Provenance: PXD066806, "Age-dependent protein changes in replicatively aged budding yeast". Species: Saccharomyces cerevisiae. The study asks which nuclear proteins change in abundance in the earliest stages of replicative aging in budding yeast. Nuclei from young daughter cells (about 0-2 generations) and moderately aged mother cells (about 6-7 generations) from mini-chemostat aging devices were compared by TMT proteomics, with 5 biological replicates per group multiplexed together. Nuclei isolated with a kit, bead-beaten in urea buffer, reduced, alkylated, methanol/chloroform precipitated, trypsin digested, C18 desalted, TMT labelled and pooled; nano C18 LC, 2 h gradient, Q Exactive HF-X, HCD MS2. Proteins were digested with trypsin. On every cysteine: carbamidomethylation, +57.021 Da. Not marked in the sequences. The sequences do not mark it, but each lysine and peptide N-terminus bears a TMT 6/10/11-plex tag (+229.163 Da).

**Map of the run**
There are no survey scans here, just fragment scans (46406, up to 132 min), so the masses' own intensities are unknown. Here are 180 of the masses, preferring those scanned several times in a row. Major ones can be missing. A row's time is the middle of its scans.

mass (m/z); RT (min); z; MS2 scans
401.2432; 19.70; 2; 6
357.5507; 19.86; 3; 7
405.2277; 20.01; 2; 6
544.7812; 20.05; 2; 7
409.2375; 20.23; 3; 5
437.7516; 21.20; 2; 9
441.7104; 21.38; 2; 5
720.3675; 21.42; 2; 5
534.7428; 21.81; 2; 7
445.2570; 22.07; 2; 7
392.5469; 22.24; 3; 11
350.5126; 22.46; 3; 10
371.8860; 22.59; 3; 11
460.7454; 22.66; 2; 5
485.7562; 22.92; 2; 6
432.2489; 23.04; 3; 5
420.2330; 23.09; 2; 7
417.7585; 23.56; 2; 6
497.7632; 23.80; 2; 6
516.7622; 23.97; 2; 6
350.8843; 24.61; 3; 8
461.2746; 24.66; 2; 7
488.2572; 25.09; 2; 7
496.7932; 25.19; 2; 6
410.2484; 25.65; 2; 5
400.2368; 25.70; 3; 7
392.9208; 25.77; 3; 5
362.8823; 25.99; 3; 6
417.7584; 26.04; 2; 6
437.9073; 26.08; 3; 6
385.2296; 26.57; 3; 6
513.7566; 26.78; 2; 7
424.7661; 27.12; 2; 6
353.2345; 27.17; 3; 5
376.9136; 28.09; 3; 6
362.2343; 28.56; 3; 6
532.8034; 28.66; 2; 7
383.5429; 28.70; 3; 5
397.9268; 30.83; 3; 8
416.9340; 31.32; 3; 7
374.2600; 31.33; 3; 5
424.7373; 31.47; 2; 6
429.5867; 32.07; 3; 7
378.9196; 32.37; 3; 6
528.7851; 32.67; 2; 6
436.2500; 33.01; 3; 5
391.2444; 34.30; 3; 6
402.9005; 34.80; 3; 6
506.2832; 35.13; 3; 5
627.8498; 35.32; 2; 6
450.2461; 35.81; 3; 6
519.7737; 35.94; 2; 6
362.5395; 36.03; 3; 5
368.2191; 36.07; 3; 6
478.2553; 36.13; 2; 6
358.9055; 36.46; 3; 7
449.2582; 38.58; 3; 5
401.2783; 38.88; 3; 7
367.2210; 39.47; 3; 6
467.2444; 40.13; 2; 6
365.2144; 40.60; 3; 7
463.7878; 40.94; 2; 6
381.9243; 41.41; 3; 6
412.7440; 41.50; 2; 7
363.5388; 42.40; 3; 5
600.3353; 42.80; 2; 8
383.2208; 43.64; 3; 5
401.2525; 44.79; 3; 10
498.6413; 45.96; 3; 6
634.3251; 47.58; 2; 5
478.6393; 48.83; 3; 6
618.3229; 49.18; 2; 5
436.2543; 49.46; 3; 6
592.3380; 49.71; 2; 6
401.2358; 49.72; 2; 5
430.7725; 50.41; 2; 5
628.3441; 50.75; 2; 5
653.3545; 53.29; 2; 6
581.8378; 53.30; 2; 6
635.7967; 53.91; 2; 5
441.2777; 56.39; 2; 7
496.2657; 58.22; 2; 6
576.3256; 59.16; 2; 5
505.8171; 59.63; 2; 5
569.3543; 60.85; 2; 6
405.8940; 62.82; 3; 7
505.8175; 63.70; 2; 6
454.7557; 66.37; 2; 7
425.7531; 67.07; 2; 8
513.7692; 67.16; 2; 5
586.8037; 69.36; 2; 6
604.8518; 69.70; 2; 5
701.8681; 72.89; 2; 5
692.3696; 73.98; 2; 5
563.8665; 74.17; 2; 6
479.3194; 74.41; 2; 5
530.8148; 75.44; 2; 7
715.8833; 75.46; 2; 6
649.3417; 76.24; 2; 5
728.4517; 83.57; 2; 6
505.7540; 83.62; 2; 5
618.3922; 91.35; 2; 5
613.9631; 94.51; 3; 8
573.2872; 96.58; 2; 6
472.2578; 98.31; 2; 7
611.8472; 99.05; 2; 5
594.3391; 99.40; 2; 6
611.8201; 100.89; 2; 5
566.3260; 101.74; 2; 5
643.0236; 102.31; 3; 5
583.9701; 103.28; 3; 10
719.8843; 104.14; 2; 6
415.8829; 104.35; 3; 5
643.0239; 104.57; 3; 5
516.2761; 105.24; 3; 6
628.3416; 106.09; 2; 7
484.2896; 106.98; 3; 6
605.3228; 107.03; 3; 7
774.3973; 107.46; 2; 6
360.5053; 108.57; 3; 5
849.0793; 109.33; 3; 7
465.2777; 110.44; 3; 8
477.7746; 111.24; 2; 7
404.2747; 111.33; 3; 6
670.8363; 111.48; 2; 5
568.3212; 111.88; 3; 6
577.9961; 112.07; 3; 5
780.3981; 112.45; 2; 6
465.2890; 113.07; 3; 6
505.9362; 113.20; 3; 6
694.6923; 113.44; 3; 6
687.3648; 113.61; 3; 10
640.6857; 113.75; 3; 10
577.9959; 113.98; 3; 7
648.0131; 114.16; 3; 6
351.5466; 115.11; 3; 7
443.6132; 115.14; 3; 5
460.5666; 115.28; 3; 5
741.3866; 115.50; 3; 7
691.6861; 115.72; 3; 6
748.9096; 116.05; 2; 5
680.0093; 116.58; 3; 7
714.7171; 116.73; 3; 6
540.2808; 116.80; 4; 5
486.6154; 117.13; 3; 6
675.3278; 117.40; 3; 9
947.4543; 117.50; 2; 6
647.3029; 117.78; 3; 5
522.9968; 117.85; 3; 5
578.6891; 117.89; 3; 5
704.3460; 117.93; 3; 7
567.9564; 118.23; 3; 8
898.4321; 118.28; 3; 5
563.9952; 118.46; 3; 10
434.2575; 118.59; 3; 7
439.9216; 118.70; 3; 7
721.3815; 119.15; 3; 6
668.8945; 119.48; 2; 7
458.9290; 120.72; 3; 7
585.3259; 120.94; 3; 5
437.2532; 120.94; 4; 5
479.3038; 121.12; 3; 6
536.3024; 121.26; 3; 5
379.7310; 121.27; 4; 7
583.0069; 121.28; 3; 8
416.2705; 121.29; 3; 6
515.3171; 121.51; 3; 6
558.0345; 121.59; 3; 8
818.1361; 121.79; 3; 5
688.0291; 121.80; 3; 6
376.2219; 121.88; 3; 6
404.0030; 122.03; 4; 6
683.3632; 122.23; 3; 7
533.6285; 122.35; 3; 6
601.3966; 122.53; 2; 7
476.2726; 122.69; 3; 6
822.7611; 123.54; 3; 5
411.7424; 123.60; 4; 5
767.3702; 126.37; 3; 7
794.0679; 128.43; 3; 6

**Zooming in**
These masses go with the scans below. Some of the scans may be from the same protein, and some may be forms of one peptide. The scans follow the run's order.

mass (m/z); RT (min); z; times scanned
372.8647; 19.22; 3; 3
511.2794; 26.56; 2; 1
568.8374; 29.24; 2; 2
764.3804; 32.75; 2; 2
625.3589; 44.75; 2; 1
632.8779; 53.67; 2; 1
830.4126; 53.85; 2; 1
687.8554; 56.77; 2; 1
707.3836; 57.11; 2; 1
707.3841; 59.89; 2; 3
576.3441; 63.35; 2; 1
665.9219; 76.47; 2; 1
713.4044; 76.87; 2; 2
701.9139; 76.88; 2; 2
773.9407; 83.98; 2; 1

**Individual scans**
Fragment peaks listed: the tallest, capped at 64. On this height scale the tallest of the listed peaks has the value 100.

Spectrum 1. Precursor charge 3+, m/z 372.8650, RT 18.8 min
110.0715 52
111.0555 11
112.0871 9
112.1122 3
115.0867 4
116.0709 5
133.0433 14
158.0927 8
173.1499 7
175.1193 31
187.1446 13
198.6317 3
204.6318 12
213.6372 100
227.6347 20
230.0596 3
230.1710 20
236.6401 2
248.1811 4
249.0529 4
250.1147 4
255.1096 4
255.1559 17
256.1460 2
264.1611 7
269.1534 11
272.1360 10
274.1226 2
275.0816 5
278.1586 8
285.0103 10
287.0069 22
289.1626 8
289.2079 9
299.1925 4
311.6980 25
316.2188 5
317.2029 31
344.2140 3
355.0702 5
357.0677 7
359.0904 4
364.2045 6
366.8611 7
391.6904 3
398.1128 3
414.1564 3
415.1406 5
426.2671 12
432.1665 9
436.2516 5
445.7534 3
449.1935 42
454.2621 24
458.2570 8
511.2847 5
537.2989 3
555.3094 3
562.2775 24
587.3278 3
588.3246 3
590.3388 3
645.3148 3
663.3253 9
Sequence: SHTLCNR
Confidence: confident
Protein: Large ribosomal subunit protein eL37A (RPL37A, P49166) (or a close relative)
Annotated peaks:
110.0715 52 imm H
111.0555 11 ?
112.0871 9 imm R-NH3
112.1122 3 ?
115.0867 4 ?
116.0709 5 ?
133.0433 14 imm C(cam)
158.0927 8 y1-NH3
173.1499 7 ?
175.1193 31 y1
187.1446 13 ?
198.6317 3 ?
204.6318 12 ?
213.6372 100 ?
227.6347 20 b2++
230.0596 3 ?
230.1710 20 whole tag
236.6401 2 ?
248.1811 4 ?
249.0529 4 ?
250.1147 4 ?
255.1096 4 ?
255.1559 17 ?
256.1460 2 ?
264.1611 7 ?
269.1534 11 b3-H2O++
272.1360 10 y2-NH3
274.1226 2 int(LC)
275.0816 5 int(CN)
278.1586 8 b3++
285.0103 10 ?
287.0069 22 ?
289.1626 8 y2
289.2079 9 a1
299.1925 4 ?
311.6980 25 ?
316.2188 5 ?
317.2029 31 b1
344.2140 3 ?
355.0702 5 ?
357.0677 7 ?
359.0904 4 ?
364.2045 6 ?
366.8611 7 prec-H2O+++
391.6904 3 y6-H2O++
398.1128 3 ?
414.1564 3 ?
415.1406 5 ?
426.2671 12 a2
432.1665 9 y3-NH3
436.2516 5 b2-H2O
445.7534 3 ?
449.1935 42 y3
454.2621 24 b2
458.2570 8 ?
511.2847 5 ?
537.2989 3 b3-H2O
555.3094 3 b3
562.2775 24 y4
587.3278 3 ?
588.3246 3 ?
590.3388 3 ?
645.3148 3 y5-H2O
663.3253 9 y5

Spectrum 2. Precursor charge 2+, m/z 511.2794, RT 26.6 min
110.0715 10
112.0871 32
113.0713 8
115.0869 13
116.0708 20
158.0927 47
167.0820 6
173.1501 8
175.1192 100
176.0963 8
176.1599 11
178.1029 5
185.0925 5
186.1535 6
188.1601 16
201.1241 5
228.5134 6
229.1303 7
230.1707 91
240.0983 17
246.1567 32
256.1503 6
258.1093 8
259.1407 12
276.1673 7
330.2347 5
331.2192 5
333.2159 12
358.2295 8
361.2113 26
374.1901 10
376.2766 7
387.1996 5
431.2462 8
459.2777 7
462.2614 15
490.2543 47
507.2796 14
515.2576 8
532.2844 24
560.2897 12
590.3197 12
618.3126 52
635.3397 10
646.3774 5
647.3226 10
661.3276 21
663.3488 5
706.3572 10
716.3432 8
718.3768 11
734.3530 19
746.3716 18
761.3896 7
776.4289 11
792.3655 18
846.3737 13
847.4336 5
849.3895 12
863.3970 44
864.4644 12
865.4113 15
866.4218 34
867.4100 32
Sequence: SNESSIR
Confidence: likely
Protein: ATP-dependent RNA helicase DBP6 (DBP6, P53734), if the peptide is right
Annotated peaks:
110.0715 10 ?
112.0871 32 imm R-NH3
113.0713 8 ?
115.0869 13 ?
116.0708 20 ?
158.0927 47 y1-NH3
167.0820 6 ?
173.1501 8 ?
175.1192 100 y1
176.0963 8 ?
176.1599 11 ?
178.1029 5 ?
185.0925 5 ?
186.1535 6 ?
188.1601 16 ?
201.1241 5 ?
228.5134 6 ?
229.1303 7 ?
230.1707 91 whole tag
240.0983 17 ?
246.1567 32 ?
256.1503 6 ?
258.1093 8 ?
259.1407 12 ?
276.1673 7 ?
330.2347 5 ?
331.2192 5 ?
333.2159 12 ?
358.2295 8 ?
361.2113 26 ?
374.1901 10 ?
376.2766 7 ?
387.1996 5 ?
431.2462 8 b2
459.2777 7 ?
462.2614 15 ?
490.2543 47 ?
507.2796 14 ?
515.2576 8 ?
532.2844 24 ?
560.2897 12 b3
590.3197 12 ?
618.3126 52 ?
635.3397 10 ?
646.3774 5 ?
647.3226 10 b4
661.3276 21 ?
663.3488 5 ?
706.3572 10 a5
716.3432 8 b5-H2O
718.3768 11 ?
734.3530 19 b5
746.3716 18 ?
761.3896 7 ?
776.4289 11 ?
792.3655 18 ?
846.3737 13 ?
847.4336 5 b6
849.3895 12 ?
863.3970 44 ?
864.4644 12 ?
865.4113 15 ?
866.4218 34 ?
867.4100 32 ?

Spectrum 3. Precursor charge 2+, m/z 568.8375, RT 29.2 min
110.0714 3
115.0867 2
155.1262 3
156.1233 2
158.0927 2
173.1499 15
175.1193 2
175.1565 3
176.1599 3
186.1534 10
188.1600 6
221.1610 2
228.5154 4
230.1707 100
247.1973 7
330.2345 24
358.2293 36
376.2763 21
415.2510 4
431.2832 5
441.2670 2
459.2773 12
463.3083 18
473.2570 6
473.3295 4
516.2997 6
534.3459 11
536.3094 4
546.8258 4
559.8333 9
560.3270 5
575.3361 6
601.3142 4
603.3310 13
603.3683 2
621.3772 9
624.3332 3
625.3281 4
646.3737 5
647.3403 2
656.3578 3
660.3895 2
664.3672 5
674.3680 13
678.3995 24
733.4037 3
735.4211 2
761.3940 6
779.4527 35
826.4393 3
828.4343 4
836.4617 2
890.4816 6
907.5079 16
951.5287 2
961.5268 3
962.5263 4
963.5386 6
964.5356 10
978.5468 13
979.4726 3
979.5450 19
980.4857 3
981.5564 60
Sequence: QTGSASK
Confidence: confident
Protein: Large ribosomal subunit protein eL37A (RPL37A, P49166)
Annotated peaks:
110.0714 3 ?
115.0867 2 ?
155.1262 3 ?
156.1233 2 ?
158.0927 2 ?
173.1499 15 ?
175.1193 2 ?
175.1565 3 ?
176.1599 3 ?
186.1534 10 ?
188.1600 6 ?
221.1610 2 ?
228.5154 4 ?
230.1707 100 whole tag
247.1973 7 ?
330.2345 24 a1
358.2293 36 b1
376.2763 21 y1
415.2510 4 ?
431.2832 5 a2
441.2670 2 b2-H2O
459.2773 12 b2
463.3083 18 y2
473.2570 6 ?
473.3295 4 ?
516.2997 6 b3
534.3459 11 y3
536.3094 4 ?
546.8258 4 ?
559.8333 9 prec-H2O++
560.3270 5 prec-NH3++
575.3361 6 a4
601.3142 4 ?
603.3310 13 b4
603.3683 2 y4-H2O
621.3772 9 y4
624.3332 3 ?
625.3281 4 ?
646.3737 5 a5
647.3403 2 ?
656.3578 3 b5-H2O
660.3895 2 y5-H2O
664.3672 5 ?
674.3680 13 b5
678.3995 24 y5
733.4037 3 a6
735.4211 2 ?
761.3940 6 b6
779.4527 35 y6
826.4393 3 ?
828.4343 4 ?
836.4617 2 ?
890.4816 6 ?
907.5079 16 ?
951.5287 2 ?
961.5268 3 ?
962.5263 4 ?
963.5386 6 ?
964.5356 10 ?
978.5468 13 ?
979.4726 3 ?
979.5450 19 ?
980.4857 3 ?
981.5564 60 ?

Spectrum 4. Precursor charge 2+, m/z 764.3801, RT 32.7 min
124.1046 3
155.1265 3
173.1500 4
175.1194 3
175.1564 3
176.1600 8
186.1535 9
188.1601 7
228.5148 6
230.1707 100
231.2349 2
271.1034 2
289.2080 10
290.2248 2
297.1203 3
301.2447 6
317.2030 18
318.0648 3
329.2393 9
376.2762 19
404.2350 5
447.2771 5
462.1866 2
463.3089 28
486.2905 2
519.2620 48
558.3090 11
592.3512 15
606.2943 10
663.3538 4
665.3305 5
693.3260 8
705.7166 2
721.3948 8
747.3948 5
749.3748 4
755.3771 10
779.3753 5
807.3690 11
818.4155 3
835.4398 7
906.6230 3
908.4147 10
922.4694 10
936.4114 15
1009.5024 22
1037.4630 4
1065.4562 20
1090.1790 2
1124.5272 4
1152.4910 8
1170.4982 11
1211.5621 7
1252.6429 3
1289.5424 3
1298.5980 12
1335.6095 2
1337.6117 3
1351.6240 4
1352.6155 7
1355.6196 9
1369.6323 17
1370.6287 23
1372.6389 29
Sequence: SSDSSNEESK
Confidence: confident
Protein: Protein DOP1 (DOP1, Q03921)
Annotated peaks:
124.1046 3 ?
155.1265 3 ?
173.1500 4 ?
175.1194 3 ?
175.1564 3 ?
176.1600 8 ?
186.1535 9 ?
188.1601 7 ?
228.5148 6 ?
230.1707 100 whole tag
231.2349 2 ?
271.1034 2 ?
289.2080 10 a1
290.2248 2 ?
297.1203 3 ?
301.2447 6 ?
317.2030 18 b1
318.0648 3 ?
329.2393 9 ?
376.2762 19 y1
404.2350 5 b2
447.2771 5 ?
462.1866 2 ?
463.3089 28 y2
486.2905 2 ?
519.2620 48 b3
558.3090 11 ?
592.3512 15 y3
606.2943 10 b4
663.3538 4 ?
665.3305 5 a5
693.3260 8 b5
705.7166 2 ?
721.3948 8 y4
747.3948 5 ?
749.3748 4 ?
755.3771 10 prec-H2O++
779.3753 5 a6
807.3690 11 b6
818.4155 3 y5-NH3
835.4398 7 y5
906.6230 3 ?
908.4147 10 a7
922.4694 10 y6
936.4114 15 b7
1009.5024 22 y7
1037.4630 4 a8
1065.4562 20 b8
1090.1790 2 ?
1124.5272 4 y8
1152.4910 8 b9
1170.4982 11 ?
1211.5621 7 y9
1252.6429 3 ?
1289.5424 3 ?
1298.5980 12 ?
1335.6095 2 ?
1337.6117 3 ?
1351.6240 4 ?
1352.6155 7 ?
1355.6196 9 ?
1369.6323 17 ?
1370.6287 23 ?
1372.6389 29 ?

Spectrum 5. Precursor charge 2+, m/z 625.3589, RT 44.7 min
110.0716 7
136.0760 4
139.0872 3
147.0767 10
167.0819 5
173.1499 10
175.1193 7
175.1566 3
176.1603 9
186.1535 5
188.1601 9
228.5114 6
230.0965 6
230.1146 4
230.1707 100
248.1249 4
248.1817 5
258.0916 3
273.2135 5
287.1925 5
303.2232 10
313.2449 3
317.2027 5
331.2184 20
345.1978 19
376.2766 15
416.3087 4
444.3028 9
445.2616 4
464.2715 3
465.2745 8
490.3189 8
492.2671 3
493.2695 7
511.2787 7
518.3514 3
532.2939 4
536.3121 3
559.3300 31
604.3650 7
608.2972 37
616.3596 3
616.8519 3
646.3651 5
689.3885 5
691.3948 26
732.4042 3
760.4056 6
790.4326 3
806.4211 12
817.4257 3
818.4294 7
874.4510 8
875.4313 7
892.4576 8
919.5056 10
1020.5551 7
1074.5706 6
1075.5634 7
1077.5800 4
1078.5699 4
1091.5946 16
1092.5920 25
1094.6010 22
Sequence: TIDSNNK
Confidence: confident
Protein: Protein DOP1 (DOP1, Q03921)
Annotated peaks:
110.0716 7 ?
136.0760 4 ?
139.0872 3 ?
147.0767 10 ?
167.0819 5 ?
173.1499 10 ?
175.1193 7 ?
175.1566 3 ?
176.1603 9 ?
186.1535 5 ?
188.1601 9 ?
228.5114 6 ?
230.0965 6 ?
230.1146 4 ?
230.1707 100 whole tag
248.1249 4 ?
248.1817 5 ?
258.0916 3 ?
273.2135 5 ?
287.1925 5 ?
303.2232 10 a1
313.2449 3 ?
317.2027 5 ?
331.2184 20 b1
345.1978 19 ?
376.2766 15 y1
416.3087 4 a2
444.3028 9 b2
445.2616 4 ?
464.2715 3 ?
465.2745 8 ?
490.3189 8 y2
492.2671 3 ?
493.2695 7 ?
511.2787 7 ?
518.3514 3 ?
532.2939 4 ?
536.3121 3 ?
559.3300 31 b3
604.3650 7 y3
608.2972 37 ?
616.3596 3 prec-H2O++
616.8519 3 prec-NH3++
646.3651 5 b4
689.3885 5 ?
691.3948 26 y4
732.4042 3 ?
760.4056 6 b5
790.4326 3 ?
806.4211 12 y5
817.4257 3 ?
818.4294 7 ?
874.4510 8 b6
875.4313 7 ?
892.4576 8 ?
919.5056 10 y6
1020.5551 7 ?
1074.5706 6 ?
1075.5634 7 ?
1077.5800 4 ?
1078.5699 4 ?
1091.5946 16 ?
1092.5920 25 ?
1094.6010 22 ?

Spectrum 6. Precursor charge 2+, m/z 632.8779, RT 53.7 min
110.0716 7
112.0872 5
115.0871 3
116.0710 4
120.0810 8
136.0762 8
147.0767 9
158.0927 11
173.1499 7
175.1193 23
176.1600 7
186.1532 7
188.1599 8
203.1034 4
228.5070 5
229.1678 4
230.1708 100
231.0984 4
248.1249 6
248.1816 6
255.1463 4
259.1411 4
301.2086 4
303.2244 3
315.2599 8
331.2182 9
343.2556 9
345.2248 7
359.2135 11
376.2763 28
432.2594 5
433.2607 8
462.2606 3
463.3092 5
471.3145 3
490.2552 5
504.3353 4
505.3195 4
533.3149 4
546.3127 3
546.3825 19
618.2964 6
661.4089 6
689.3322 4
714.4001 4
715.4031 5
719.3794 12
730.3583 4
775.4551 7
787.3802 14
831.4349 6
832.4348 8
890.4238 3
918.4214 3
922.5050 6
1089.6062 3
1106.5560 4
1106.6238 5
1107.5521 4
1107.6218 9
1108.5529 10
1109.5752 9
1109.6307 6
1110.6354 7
Sequence: LTTNTEK
Confidence: unlikely
Close rivals: M(ox)GGIREK [unlikely]
Different peptides fit this precursor.
Protein: ATP-dependent RNA helicase DBP6 (DBP6, P53734), if the peptide is right
Annotated peaks (first sequence):
110.0716 7 ?
112.0872 5 ?
115.0871 3 ?
116.0710 4 ?
120.0810 8 ?
136.0762 8 ?
147.0767 9 ?
158.0927 11 ?
173.1499 7 ?
175.1193 23 ?
176.1600 7 ?
186.1532 7 ?
188.1599 8 ?
203.1034 4 ?
228.5070 5 ?
229.1678 4 ?
230.1708 100 whole tag
231.0984 4 ?
248.1249 6 ?
248.1816 6 ?
255.1463 4 ?
259.1411 4 ?
301.2086 4 ?
303.2244 3 ?
315.2599 8 a1
331.2182 9 ?
343.2556 9 b1
345.2248 7 ?
359.2135 11 ?
376.2763 28 y1
432.2594 5 ?
433.2607 8 ?
462.2606 3 ?
463.3092 5 ?
471.3145 3 ?
490.2552 5 ?
504.3353 4 ?
505.3195 4 y2
533.3149 4 ?
546.3127 3 ?
546.3825 19 ?
618.2964 6 ?
661.4089 6 ?
689.3322 4 ?
714.4001 4 ?
715.4031 5 ?
719.3794 12 ?
730.3583 4 ?
775.4551 7 ?
787.3802 14 ?
831.4349 6 ?
832.4348 8 ?
890.4238 3 ?
918.4214 3 ?
922.5050 6 y6
1089.6062 3 ?
1106.5560 4 ?
1106.6238 5 ?
1107.5521 4 ?
1107.6218 9 ?
1108.5529 10 ?
1109.5752 9 ?
1109.6307 6 ?
1110.6354 7 ?

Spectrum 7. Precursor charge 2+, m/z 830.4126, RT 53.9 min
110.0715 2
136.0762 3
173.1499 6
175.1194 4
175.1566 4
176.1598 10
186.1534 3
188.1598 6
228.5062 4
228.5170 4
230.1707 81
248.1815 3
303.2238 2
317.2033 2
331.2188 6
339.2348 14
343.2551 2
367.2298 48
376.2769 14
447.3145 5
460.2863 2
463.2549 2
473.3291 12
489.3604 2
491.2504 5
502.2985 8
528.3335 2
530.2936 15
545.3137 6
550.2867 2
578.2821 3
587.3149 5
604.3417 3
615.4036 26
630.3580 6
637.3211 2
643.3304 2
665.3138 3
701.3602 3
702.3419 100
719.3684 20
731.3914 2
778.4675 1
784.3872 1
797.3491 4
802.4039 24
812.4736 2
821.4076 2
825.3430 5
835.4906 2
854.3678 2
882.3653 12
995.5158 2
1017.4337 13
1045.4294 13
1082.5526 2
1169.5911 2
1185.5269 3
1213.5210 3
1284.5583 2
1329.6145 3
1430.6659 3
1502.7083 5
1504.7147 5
Sequence: TCSSCGYPAAK
Confidence: confident
Protein: Large ribosomal subunit protein eL37A (RPL37A, P49166)
Annotated peaks:
110.0715 2 ?
136.0762 3 imm Y
173.1499 6 ?
175.1194 4 ?
175.1566 4 ?
176.1598 10 ?
186.1534 3 ?
188.1598 6 ?
228.5062 4 ?
228.5170 4 ?
230.1707 81 whole tag
248.1815 3 ?
303.2238 2 a1
317.2033 2 ?
331.2188 6 b1
339.2348 14 ?
343.2551 2 ?
367.2298 48 ?
376.2769 14 y1
447.3145 5 y2
460.2863 2 ?
463.2549 2 a2
473.3291 12 ?
489.3604 2 ?
491.2504 5 b2
502.2985 8 ?
528.3335 2 ?
530.2936 15 ?
545.3137 6 ?
550.2867 2 a3
578.2821 3 b3
587.3149 5 ?
604.3417 3 ?
615.4036 26 y4
630.3580 6 ?
637.3211 2 a4
643.3304 2 ?
665.3138 3 b4
701.3602 3 ?
702.3419 100 ?
719.3684 20 ?
731.3914 2 ?
778.4675 1 y5
784.3872 1 ?
797.3491 4 a5
802.4039 24 ?
812.4736 2 ?
821.4076 2 prec-H2O++
825.3430 5 b5
835.4906 2 y6
854.3678 2 a6
882.3653 12 b6
995.5158 2 y7
1017.4337 13 a7
1045.4294 13 b7
1082.5526 2 y8
1169.5911 2 y9
1185.5269 3 a9
1213.5210 3 b9
1284.5583 2 b10
1329.6145 3 y10
1430.6659 3 ?
1502.7083 5 ?
1504.7147 5 ?

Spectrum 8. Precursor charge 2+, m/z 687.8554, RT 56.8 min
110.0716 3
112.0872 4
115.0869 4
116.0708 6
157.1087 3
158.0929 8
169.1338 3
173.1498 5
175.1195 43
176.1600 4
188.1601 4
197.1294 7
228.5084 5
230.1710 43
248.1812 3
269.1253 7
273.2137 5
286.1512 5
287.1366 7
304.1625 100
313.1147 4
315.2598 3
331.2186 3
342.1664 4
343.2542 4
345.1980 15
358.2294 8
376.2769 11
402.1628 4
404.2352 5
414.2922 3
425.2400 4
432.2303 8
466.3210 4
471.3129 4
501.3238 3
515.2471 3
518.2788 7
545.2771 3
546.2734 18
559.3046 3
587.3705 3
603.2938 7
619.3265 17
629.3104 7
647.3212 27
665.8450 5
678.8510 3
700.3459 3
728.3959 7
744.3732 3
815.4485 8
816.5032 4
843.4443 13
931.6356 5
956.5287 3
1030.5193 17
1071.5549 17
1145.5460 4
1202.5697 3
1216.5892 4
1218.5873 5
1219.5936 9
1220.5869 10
Sequence: DSNTPVLDER
Confidence: confident
Protein: Nucleoporin NUP170 (NUP170, P38181)
Annotated peaks:
110.0716 3 ?
112.0872 4 imm R-NH3
115.0869 4 ?
116.0708 6 ?
157.1087 3 y1-H2O
158.0929 8 y1-NH3
169.1338 3 int(PV-CO)
173.1498 5 ?
175.1195 43 y1
176.1600 4 ?
188.1601 4 ?
197.1294 7 int(PV)
228.5084 5 ?
230.1710 43 whole tag
248.1812 3 ?
269.1253 7 ?
273.2137 5 ?
286.1512 5 y2-H2O
287.1366 7 y2-NH3
304.1625 100 y2
313.1147 4 ?
315.2598 3 ?
331.2186 3 ?
342.1664 4 ?
343.2542 4 ?
345.1980 15 b1
358.2294 8 ?
376.2769 11 ?
402.1628 4 y3-NH3
404.2352 5 a2
414.2922 3 ?
425.2400 4 int(PVLD)
432.2303 8 b2
466.3210 4 ?
471.3129 4 ?
501.3238 3 ?
515.2471 3 y4-NH3
518.2788 7 a3
545.2771 3 ?
546.2734 18 b3
559.3046 3 ?
587.3705 3 ?
603.2938 7 ?
619.3265 17 a4
629.3104 7 b4-H2O
647.3212 27 b4
665.8450 5 ?
678.8510 3 prec-H2O++
700.3459 3 ?
728.3959 7 y6
744.3732 3 b5
815.4485 8 a6
816.5032 4 ?
843.4443 13 b6
931.6356 5 ?
956.5287 3 b7
1030.5193 17 y9
1071.5549 17 b8
1145.5460 4 ?
1202.5697 3 ?
1216.5892 4 ?
1218.5873 5 ?
1219.5936 9 ?
1220.5869 10 ?

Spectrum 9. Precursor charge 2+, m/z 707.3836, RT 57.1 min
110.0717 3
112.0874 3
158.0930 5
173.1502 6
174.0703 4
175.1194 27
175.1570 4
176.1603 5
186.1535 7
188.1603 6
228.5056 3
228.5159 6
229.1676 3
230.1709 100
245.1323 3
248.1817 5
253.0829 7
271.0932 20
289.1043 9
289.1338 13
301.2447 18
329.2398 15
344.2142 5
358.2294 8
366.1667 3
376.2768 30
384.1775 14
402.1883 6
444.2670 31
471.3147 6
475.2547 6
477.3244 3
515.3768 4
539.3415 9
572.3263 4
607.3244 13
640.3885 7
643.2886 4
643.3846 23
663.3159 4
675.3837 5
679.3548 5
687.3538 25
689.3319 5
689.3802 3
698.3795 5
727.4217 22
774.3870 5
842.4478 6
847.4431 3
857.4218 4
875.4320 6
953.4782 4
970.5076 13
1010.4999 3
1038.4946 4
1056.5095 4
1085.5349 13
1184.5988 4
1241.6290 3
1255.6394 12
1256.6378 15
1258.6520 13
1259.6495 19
Sequence: NEDVSTYK
Confidence: possible
Close rivals: NEVDSTYK [possible]
Two adjacent residues could be the other way round.
Protein: Protein DOP1 (DOP1, Q03921), if the peptide is right
Annotated peaks (first sequence):
110.0717 3 ?
112.0874 3 ?
158.0930 5 ?
173.1502 6 ?
174.0703 4 ?
175.1194 27 ?
175.1570 4 ?
176.1603 5 ?
186.1535 7 ?
188.1603 6 ?
228.5056 3 ?
228.5159 6 ?
229.1676 3 ?
230.1709 100 whole tag
245.1323 3 ?
248.1817 5 ?
253.0829 7 ?
271.0932 20 ?
289.1043 9 ?
289.1338 13 ?
301.2447 18 ?
329.2398 15 ?
344.2142 5 b1
358.2294 8 ?
366.1667 3 ?
376.2768 30 y1
384.1775 14 ?
402.1883 6 ?
444.2670 31 ?
471.3147 6 ?
475.2547 6 ?
477.3244 3 ?
515.3768 4 ?
539.3415 9 y2
572.3263 4 ?
607.3244 13 ?
640.3885 7 y3
643.2886 4 ?
643.3846 23 ?
663.3159 4 ?
675.3837 5 ?
679.3548 5 ?
687.3538 25 b4
689.3319 5 ?
689.3802 3 ?
698.3795 5 prec-H2O++
727.4217 22 y4
774.3870 5 b5
842.4478 6 ?
847.4431 3 a6
857.4218 4 b6-H2O
875.4320 6 b6
953.4782 4 ?
970.5076 13 ?
1010.4999 3 a7
1038.4946 4 b7
1056.5095 4 ?
1085.5349 13 ?
1184.5988 4 ?
1241.6290 3 ?
1255.6394 12 ?
1256.6378 15 ?
1258.6520 13 ?
1259.6495 19 ?

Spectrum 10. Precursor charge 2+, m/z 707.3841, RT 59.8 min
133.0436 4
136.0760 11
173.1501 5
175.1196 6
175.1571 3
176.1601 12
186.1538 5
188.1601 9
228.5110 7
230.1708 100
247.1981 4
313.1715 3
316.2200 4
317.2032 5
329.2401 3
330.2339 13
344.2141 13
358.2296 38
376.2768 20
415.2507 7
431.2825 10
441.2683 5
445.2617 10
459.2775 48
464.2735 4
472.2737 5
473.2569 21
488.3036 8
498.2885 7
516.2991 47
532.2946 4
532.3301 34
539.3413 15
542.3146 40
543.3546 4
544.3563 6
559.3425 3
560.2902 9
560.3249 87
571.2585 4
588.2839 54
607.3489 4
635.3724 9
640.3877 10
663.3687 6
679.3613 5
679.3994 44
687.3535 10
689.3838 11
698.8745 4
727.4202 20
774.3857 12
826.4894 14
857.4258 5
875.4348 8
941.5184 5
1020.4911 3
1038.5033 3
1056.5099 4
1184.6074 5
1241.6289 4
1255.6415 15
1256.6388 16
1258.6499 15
Sequence: NEDVSTYK
Confidence: confident
Protein: Protein DOP1 (DOP1, Q03921)
Annotated peaks:
133.0436 4 ?
136.0760 11 imm Y
173.1501 5 ?
175.1196 6 ?
175.1571 3 ?
176.1601 12 ?
186.1538 5 ?
188.1601 9 ?
228.5110 7 ?
230.1708 100 whole tag
247.1981 4 ?
313.1715 3 ?
316.2200 4 a1
317.2032 5 ?
329.2401 3 ?
330.2339 13 ?
344.2141 13 b1
358.2296 38 ?
376.2768 20 y1
415.2507 7 ?
431.2825 10 ?
441.2683 5 ?
445.2617 10 a2
459.2775 48 ?
464.2735 4 ?
472.2737 5 ?
473.2569 21 b2
488.3036 8 ?
498.2885 7 ?
516.2991 47 ?
532.2946 4 ?
532.3301 34 ?
539.3413 15 y2
542.3146 40 ?
543.3546 4 ?
544.3563 6 ?
559.3425 3 ?
560.2902 9 a3
560.3249 87 ?
571.2585 4 b3-NH3
588.2839 54 b3
607.3489 4 ?
635.3724 9 ?
640.3877 10 y3
663.3687 6 ?
679.3613 5 ?
679.3994 44 ?
687.3535 10 b4
689.3838 11 ?
698.8745 4 prec-NH3++
727.4202 20 y4
774.3857 12 b5
826.4894 14 y5
857.4258 5 b6-H2O
875.4348 8 b6
941.5184 5 y6
1020.4911 3 b7-H2O
1038.5033 3 b7
1056.5099 4 ?
1184.6074 5 ?
1241.6289 4 ?
1255.6415 15 ?
1256.6388 16 ?
1258.6499 15 ?

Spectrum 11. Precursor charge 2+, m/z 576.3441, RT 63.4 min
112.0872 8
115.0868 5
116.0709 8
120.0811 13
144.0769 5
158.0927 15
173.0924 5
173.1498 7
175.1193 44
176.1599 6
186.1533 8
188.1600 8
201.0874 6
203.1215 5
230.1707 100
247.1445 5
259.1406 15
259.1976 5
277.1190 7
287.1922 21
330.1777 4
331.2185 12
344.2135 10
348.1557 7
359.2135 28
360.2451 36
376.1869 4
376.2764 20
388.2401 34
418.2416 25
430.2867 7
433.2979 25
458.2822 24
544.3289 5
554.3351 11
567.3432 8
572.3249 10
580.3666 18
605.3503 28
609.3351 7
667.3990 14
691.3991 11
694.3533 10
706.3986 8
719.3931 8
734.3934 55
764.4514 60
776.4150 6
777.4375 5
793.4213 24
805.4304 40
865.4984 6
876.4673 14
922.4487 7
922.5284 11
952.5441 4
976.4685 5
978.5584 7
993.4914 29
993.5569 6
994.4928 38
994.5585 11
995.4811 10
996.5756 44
Sequence: GTPSFGK
Confidence: confident
Protein: Large ribosomal subunit protein eL37A (RPL37A, P49166) (or a close relative)
Annotated peaks:
112.0872 8 ?
115.0868 5 ?
116.0709 8 ?
120.0811 13 imm F
144.0769 5 ?
158.0927 15 ?
173.0924 5 ?
173.1498 7 ?
175.1193 44 ?
176.1599 6 ?
186.1533 8 ?
188.1600 8 ?
201.0874 6 ?
203.1215 5 ?
230.1707 100 whole tag
247.1445 5 ?
259.1406 15 ?
259.1976 5 a1
277.1190 7 ?
287.1922 21 b1
330.1777 4 ?
331.2185 12 ?
344.2135 10 ?
348.1557 7 ?
359.2135 28 ?
360.2451 36 a2
376.1869 4 ?
376.2764 20 y1
388.2401 34 b2
418.2416 25 ?
430.2867 7 ?
433.2979 25 y2
458.2822 24 ?
544.3289 5 a4
554.3351 11 ?
567.3432 8 prec-H2O++
572.3249 10 b4
580.3666 18 y3
605.3503 28 ?
609.3351 7 ?
667.3990 14 y4
691.3991 11 a5
694.3533 10 ?
706.3986 8 ?
719.3931 8 b5
734.3934 55 ?
764.4514 60 y5
776.4150 6 b6
777.4375 5 ?
793.4213 24 ?
805.4304 40 ?
865.4984 6 y6
876.4673 14 ?
922.4487 7 ?
922.5284 11 ?
952.5441 4 ?
976.4685 5 ?
978.5584 7 ?
993.4914 29 ?
993.5569 6 ?
994.4928 38 ?
994.5585 11 ?
995.4811 10 ?
996.5756 44 ?
Probable second peptide in the scan: EVFEAATR/2 at m/z 576.32, with 175.12 is y1 | 418.24 is y4 | 458.28 is b2 | 605.35 is b3 | 694.35 is y6 | 734.39 is b4 | 793.42 is y7 | 805.43 is b5 | 876.47 is b6

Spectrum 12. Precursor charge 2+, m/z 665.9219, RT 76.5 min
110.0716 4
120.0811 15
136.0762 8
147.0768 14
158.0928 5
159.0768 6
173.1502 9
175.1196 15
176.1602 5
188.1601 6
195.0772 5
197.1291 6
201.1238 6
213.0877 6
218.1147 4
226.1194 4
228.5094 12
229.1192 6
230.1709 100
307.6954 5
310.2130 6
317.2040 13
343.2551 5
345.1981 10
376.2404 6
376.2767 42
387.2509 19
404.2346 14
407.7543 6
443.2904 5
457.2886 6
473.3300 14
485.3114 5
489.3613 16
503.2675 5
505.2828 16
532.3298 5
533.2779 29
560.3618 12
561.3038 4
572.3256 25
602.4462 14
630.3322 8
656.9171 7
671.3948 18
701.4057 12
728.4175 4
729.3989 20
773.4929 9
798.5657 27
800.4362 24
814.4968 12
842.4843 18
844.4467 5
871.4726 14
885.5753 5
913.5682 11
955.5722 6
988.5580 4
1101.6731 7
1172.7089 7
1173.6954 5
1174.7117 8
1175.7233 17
Sequence: SSEPVLLK
Confidence: confident
Protein: Nucleoporin NUP170 (NUP170, P38181)
Annotated peaks:
110.0716 4 ?
120.0811 15 ?
136.0762 8 ?
147.0768 14 ?
158.0928 5 ?
159.0768 6 ?
173.1502 9 ?
175.1196 15 ?
176.1602 5 ?
188.1601 6 ?
195.0772 5 ?
197.1291 6 ?
201.1238 6 ?
213.0877 6 ?
218.1147 4 ?
226.1194 4 ?
228.5094 12 ?
229.1192 6 ?
230.1709 100 whole tag
307.6954 5 ?
310.2130 6 int(PVL)
317.2040 13 b1
343.2551 5 ?
345.1981 10 ?
376.2404 6 a2
376.2767 42 y1
387.2509 19 ?
404.2346 14 b2
407.7543 6 ?
443.2904 5 ?
457.2886 6 ?
473.3300 14 ?
485.3114 5 ?
489.3613 16 y2
503.2675 5 ?
505.2828 16 a3
532.3298 5 ?
533.2779 29 b3
560.3618 12 ?
561.3038 4 ?
572.3256 25 ?
602.4462 14 y3
630.3322 8 b4
656.9171 7 prec-H2O++
671.3948 18 ?
701.4057 12 a5
728.4175 4 ?
729.3989 20 b5
773.4929 9 ?
798.5657 27 y5
800.4362 24 ?
814.4968 12 ?
842.4843 18 b6
844.4467 5 ?
871.4726 14 ?
885.5753 5 ?
913.5682 11 ?
955.5722 6 b7
988.5580 4 ?
1101.6731 7 ?
1172.7089 7 ?
1173.6954 5 ?
1174.7117 8 ?
1175.7233 17 ?

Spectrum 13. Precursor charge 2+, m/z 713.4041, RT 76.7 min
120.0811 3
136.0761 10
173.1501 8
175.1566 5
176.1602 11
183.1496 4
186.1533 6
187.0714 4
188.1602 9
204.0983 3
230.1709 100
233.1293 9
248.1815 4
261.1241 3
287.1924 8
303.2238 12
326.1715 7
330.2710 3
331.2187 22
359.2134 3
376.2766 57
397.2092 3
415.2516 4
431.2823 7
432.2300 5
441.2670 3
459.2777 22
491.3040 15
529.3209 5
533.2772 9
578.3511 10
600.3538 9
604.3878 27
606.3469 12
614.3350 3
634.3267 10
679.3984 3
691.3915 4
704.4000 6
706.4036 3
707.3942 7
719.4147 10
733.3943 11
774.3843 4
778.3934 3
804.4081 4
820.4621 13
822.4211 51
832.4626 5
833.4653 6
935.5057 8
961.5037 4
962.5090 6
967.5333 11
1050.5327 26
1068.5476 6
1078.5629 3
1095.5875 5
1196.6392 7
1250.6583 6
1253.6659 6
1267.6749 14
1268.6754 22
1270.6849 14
Sequence: TQFTDIDK
Confidence: confident
Protein: Transketolase 1 (TKL1, P23254)
Annotated peaks:
120.0811 3 imm F
136.0761 10 ?
173.1501 8 ?
175.1566 5 ?
176.1602 11 ?
183.1496 4 ?
186.1533 6 ?
187.0714 4 ?
188.1602 9 ?
204.0983 3 ?
230.1709 100 whole tag
233.1293 9 ?
248.1815 4 ?
261.1241 3 ?
287.1924 8 ?
303.2238 12 a1
326.1715 7 ?
330.2710 3 ?
331.2187 22 b1
359.2134 3 ?
376.2766 57 y1
397.2092 3 ?
415.2516 4 ?
431.2823 7 a2
432.2300 5 ?
441.2670 3 b2-H2O
459.2777 22 b2
491.3040 15 y2
529.3209 5 ?
533.2772 9 ?
578.3511 10 a3
600.3538 9 ?
604.3878 27 y3
606.3469 12 b3
614.3350 3 ?
634.3267 10 ?
679.3984 3 a4
691.3915 4 ?
704.4000 6 prec-H2O++
706.4036 3 ?
707.3942 7 b4
719.4147 10 y4
733.3943 11 ?
774.3843 4 ?
778.3934 3 ?
804.4081 4 b5-H2O
820.4621 13 y5
822.4211 51 b5
832.4626 5 ?
833.4653 6 ?
935.5057 8 b6
961.5037 4 ?
962.5090 6 ?
967.5333 11 y6
1050.5327 26 b7
1068.5476 6 ?
1078.5629 3 y7-NH3
1095.5875 5 y7
1196.6392 7 ?
1250.6583 6 ?
1253.6659 6 ?
1267.6749 14 ?
1268.6754 22 ?
1270.6849 14 ?

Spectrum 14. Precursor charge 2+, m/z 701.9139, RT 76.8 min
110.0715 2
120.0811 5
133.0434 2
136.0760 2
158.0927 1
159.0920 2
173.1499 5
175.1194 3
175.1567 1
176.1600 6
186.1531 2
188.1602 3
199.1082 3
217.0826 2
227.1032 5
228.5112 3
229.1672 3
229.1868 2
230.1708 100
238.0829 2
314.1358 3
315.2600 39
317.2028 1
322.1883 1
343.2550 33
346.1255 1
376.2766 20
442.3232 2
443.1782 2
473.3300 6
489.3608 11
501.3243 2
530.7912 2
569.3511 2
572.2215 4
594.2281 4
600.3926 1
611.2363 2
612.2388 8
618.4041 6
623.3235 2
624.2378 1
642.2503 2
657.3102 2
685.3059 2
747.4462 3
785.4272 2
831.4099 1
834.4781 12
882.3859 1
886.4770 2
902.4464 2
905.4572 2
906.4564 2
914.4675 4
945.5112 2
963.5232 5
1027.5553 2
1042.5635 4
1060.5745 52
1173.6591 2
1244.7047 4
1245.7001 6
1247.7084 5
Sequence: IPESEELK
Confidence: confident
Protein: Protein DOP1 (DOP1, Q03921)
Annotated peaks:
110.0715 2 ?
120.0811 5 ?
133.0434 2 ?
136.0760 2 ?
158.0927 1 ?
159.0920 2 ?
173.1499 5 ?
175.1194 3 ?
175.1567 1 ?
176.1600 6 ?
186.1531 2 ?
188.1602 3 ?
199.1082 3 int(PE-CO)
217.0826 2 int(ES)
227.1032 5 int(PE)
228.5112 3 ?
229.1672 3 ?
229.1868 2 ?
230.1708 100 whole tag
238.0829 2 ?
314.1358 3 int(PES)
315.2600 39 a1
317.2028 1 ?
322.1883 1 ?
343.2550 33 b1
346.1255 1 int(ESE)
376.2766 20 y1
442.3232 2 ?
443.1782 2 int(PESE)
473.3300 6 ?
489.3608 11 y2
501.3243 2 ?
530.7912 2 y7++
569.3511 2 b3
572.2215 4 int(PESEE)
594.2281 4 ?
600.3926 1 y3-H2O
611.2363 2 ?
612.2388 8 ?
618.4041 6 y3
623.3235 2 ?
624.2378 1 ?
642.2503 2 ?
657.3102 2 ?
685.3059 2 int(PESEEL)
747.4462 3 y4
785.4272 2 b5
831.4099 1 ?
834.4781 12 y5
882.3859 1 ?
886.4770 2 a6
902.4464 2 ?
905.4572 2 ?
906.4564 2 ?
914.4675 4 b6
945.5112 2 y6-H2O
963.5232 5 y6
1027.5553 2 b7
1042.5635 4 y7-H2O
1060.5745 52 y7
1173.6591 2 ?
1244.7047 4 ?
1245.7001 6 ?
1247.7084 5 ?

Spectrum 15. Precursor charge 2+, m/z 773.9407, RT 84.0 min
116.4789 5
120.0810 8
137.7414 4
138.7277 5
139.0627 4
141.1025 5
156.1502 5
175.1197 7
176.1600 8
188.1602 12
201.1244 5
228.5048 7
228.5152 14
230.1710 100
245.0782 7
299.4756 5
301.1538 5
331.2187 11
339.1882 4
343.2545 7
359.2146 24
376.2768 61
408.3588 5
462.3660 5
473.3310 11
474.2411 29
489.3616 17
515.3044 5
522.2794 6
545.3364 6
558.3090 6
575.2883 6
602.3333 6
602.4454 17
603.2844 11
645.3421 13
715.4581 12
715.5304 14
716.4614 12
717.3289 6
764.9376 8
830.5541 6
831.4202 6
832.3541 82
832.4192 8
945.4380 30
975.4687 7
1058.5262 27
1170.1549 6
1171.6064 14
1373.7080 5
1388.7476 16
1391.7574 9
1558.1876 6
Sequence: EDENDILIK
Confidence: confident
Protein: Protein DOP1 (DOP1, Q03921)
Annotated peaks:
116.4789 5 ?
120.0810 8 ?
137.7414 4 ?
138.7277 5 ?
139.0627 4 ?
141.1025 5 ?
156.1502 5 ?
175.1197 7 ?
176.1600 8 ?
188.1602 12 ?
201.1244 5 ?
228.5048 7 ?
228.5152 14 ?
230.1710 100 whole tag
245.0782 7 int(DE)
299.4756 5 ?
301.1538 5 ?
331.2187 11 a1
339.1882 4 ?
343.2545 7 ?
359.2146 24 b1
376.2768 61 y1
408.3588 5 ?
462.3660 5 ?
473.3310 11 ?
474.2411 29 b2
489.3616 17 y2
515.3044 5 ?
522.2794 6 ?
545.3364 6 ?
558.3090 6 ?
575.2883 6 a3
602.3333 6 ?
602.4454 17 y3
603.2844 11 b3
645.3421 13 ?
715.4581 12 ?
715.5304 14 y4
716.4614 12 ?
717.3289 6 b4
764.9376 8 prec-H2O++
830.5541 6 y5
831.4202 6 ?
832.3541 82 b5
832.4192 8 ?
945.4380 30 b6
975.4687 7 ?
1058.5262 27 b7
1170.1549 6 ?
1171.6064 14 b8
1373.7080 5 ?
1388.7476 16 ?
1391.7574 9 ?
1558.1876 6 ?

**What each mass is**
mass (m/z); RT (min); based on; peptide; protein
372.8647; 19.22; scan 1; SHTLCNR; RPL37A (or a close relative)
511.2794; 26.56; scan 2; SNESSIR (uncertain); DBP6, if the peptide is right
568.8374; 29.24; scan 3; QTGSASK; RPL37A
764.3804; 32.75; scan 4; SSDSSNEESK; DOP1
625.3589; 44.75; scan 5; TIDSNNK; DOP1
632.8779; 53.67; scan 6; LTTNTEK (only a guess); DBP6, if the peptide is right
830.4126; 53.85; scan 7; TCSSCGYPAAK; RPL37A
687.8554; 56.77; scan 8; DSNTPVLDER; NUP170
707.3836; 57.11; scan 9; NEDVSTYK (uncertain); DOP1, if the peptide is right
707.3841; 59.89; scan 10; NEDVSTYK; DOP1
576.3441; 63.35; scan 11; GTPSFGK; RPL37A (or a close relative)
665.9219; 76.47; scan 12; SSEPVLLK; NUP170
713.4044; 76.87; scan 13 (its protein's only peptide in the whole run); TQFTDIDK; TKL1 (rests on one peptide)
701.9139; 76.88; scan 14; IPESEELK; DOP1
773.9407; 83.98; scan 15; EDENDILIK; DOP1

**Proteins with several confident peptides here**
- Scans 1, 3, 7 and 11: 4 peptides of Large ribosomal subunit protein eL37A (RPL37A, P49166). These scans cover residues 4-10, 15-21, 33-43 and 79-85 of its 88 residues. 2 of the peptides could also come from a close relative.
- Scans 4, 5, 10, 14 and 15: 5 peptides of Protein DOP1 (DOP1, Q03921). These scans cover residues 9-15, 290-298, 632-639, 872-879 and 1091-1100 of its 1698 residues. Scan 9 may belong here too.
- Scans 8 and 12: 2 peptides of Nucleoporin NUP170 (NUP170, P38181). These scans cover residues 115-124 and 501-508 of its 1502 residues.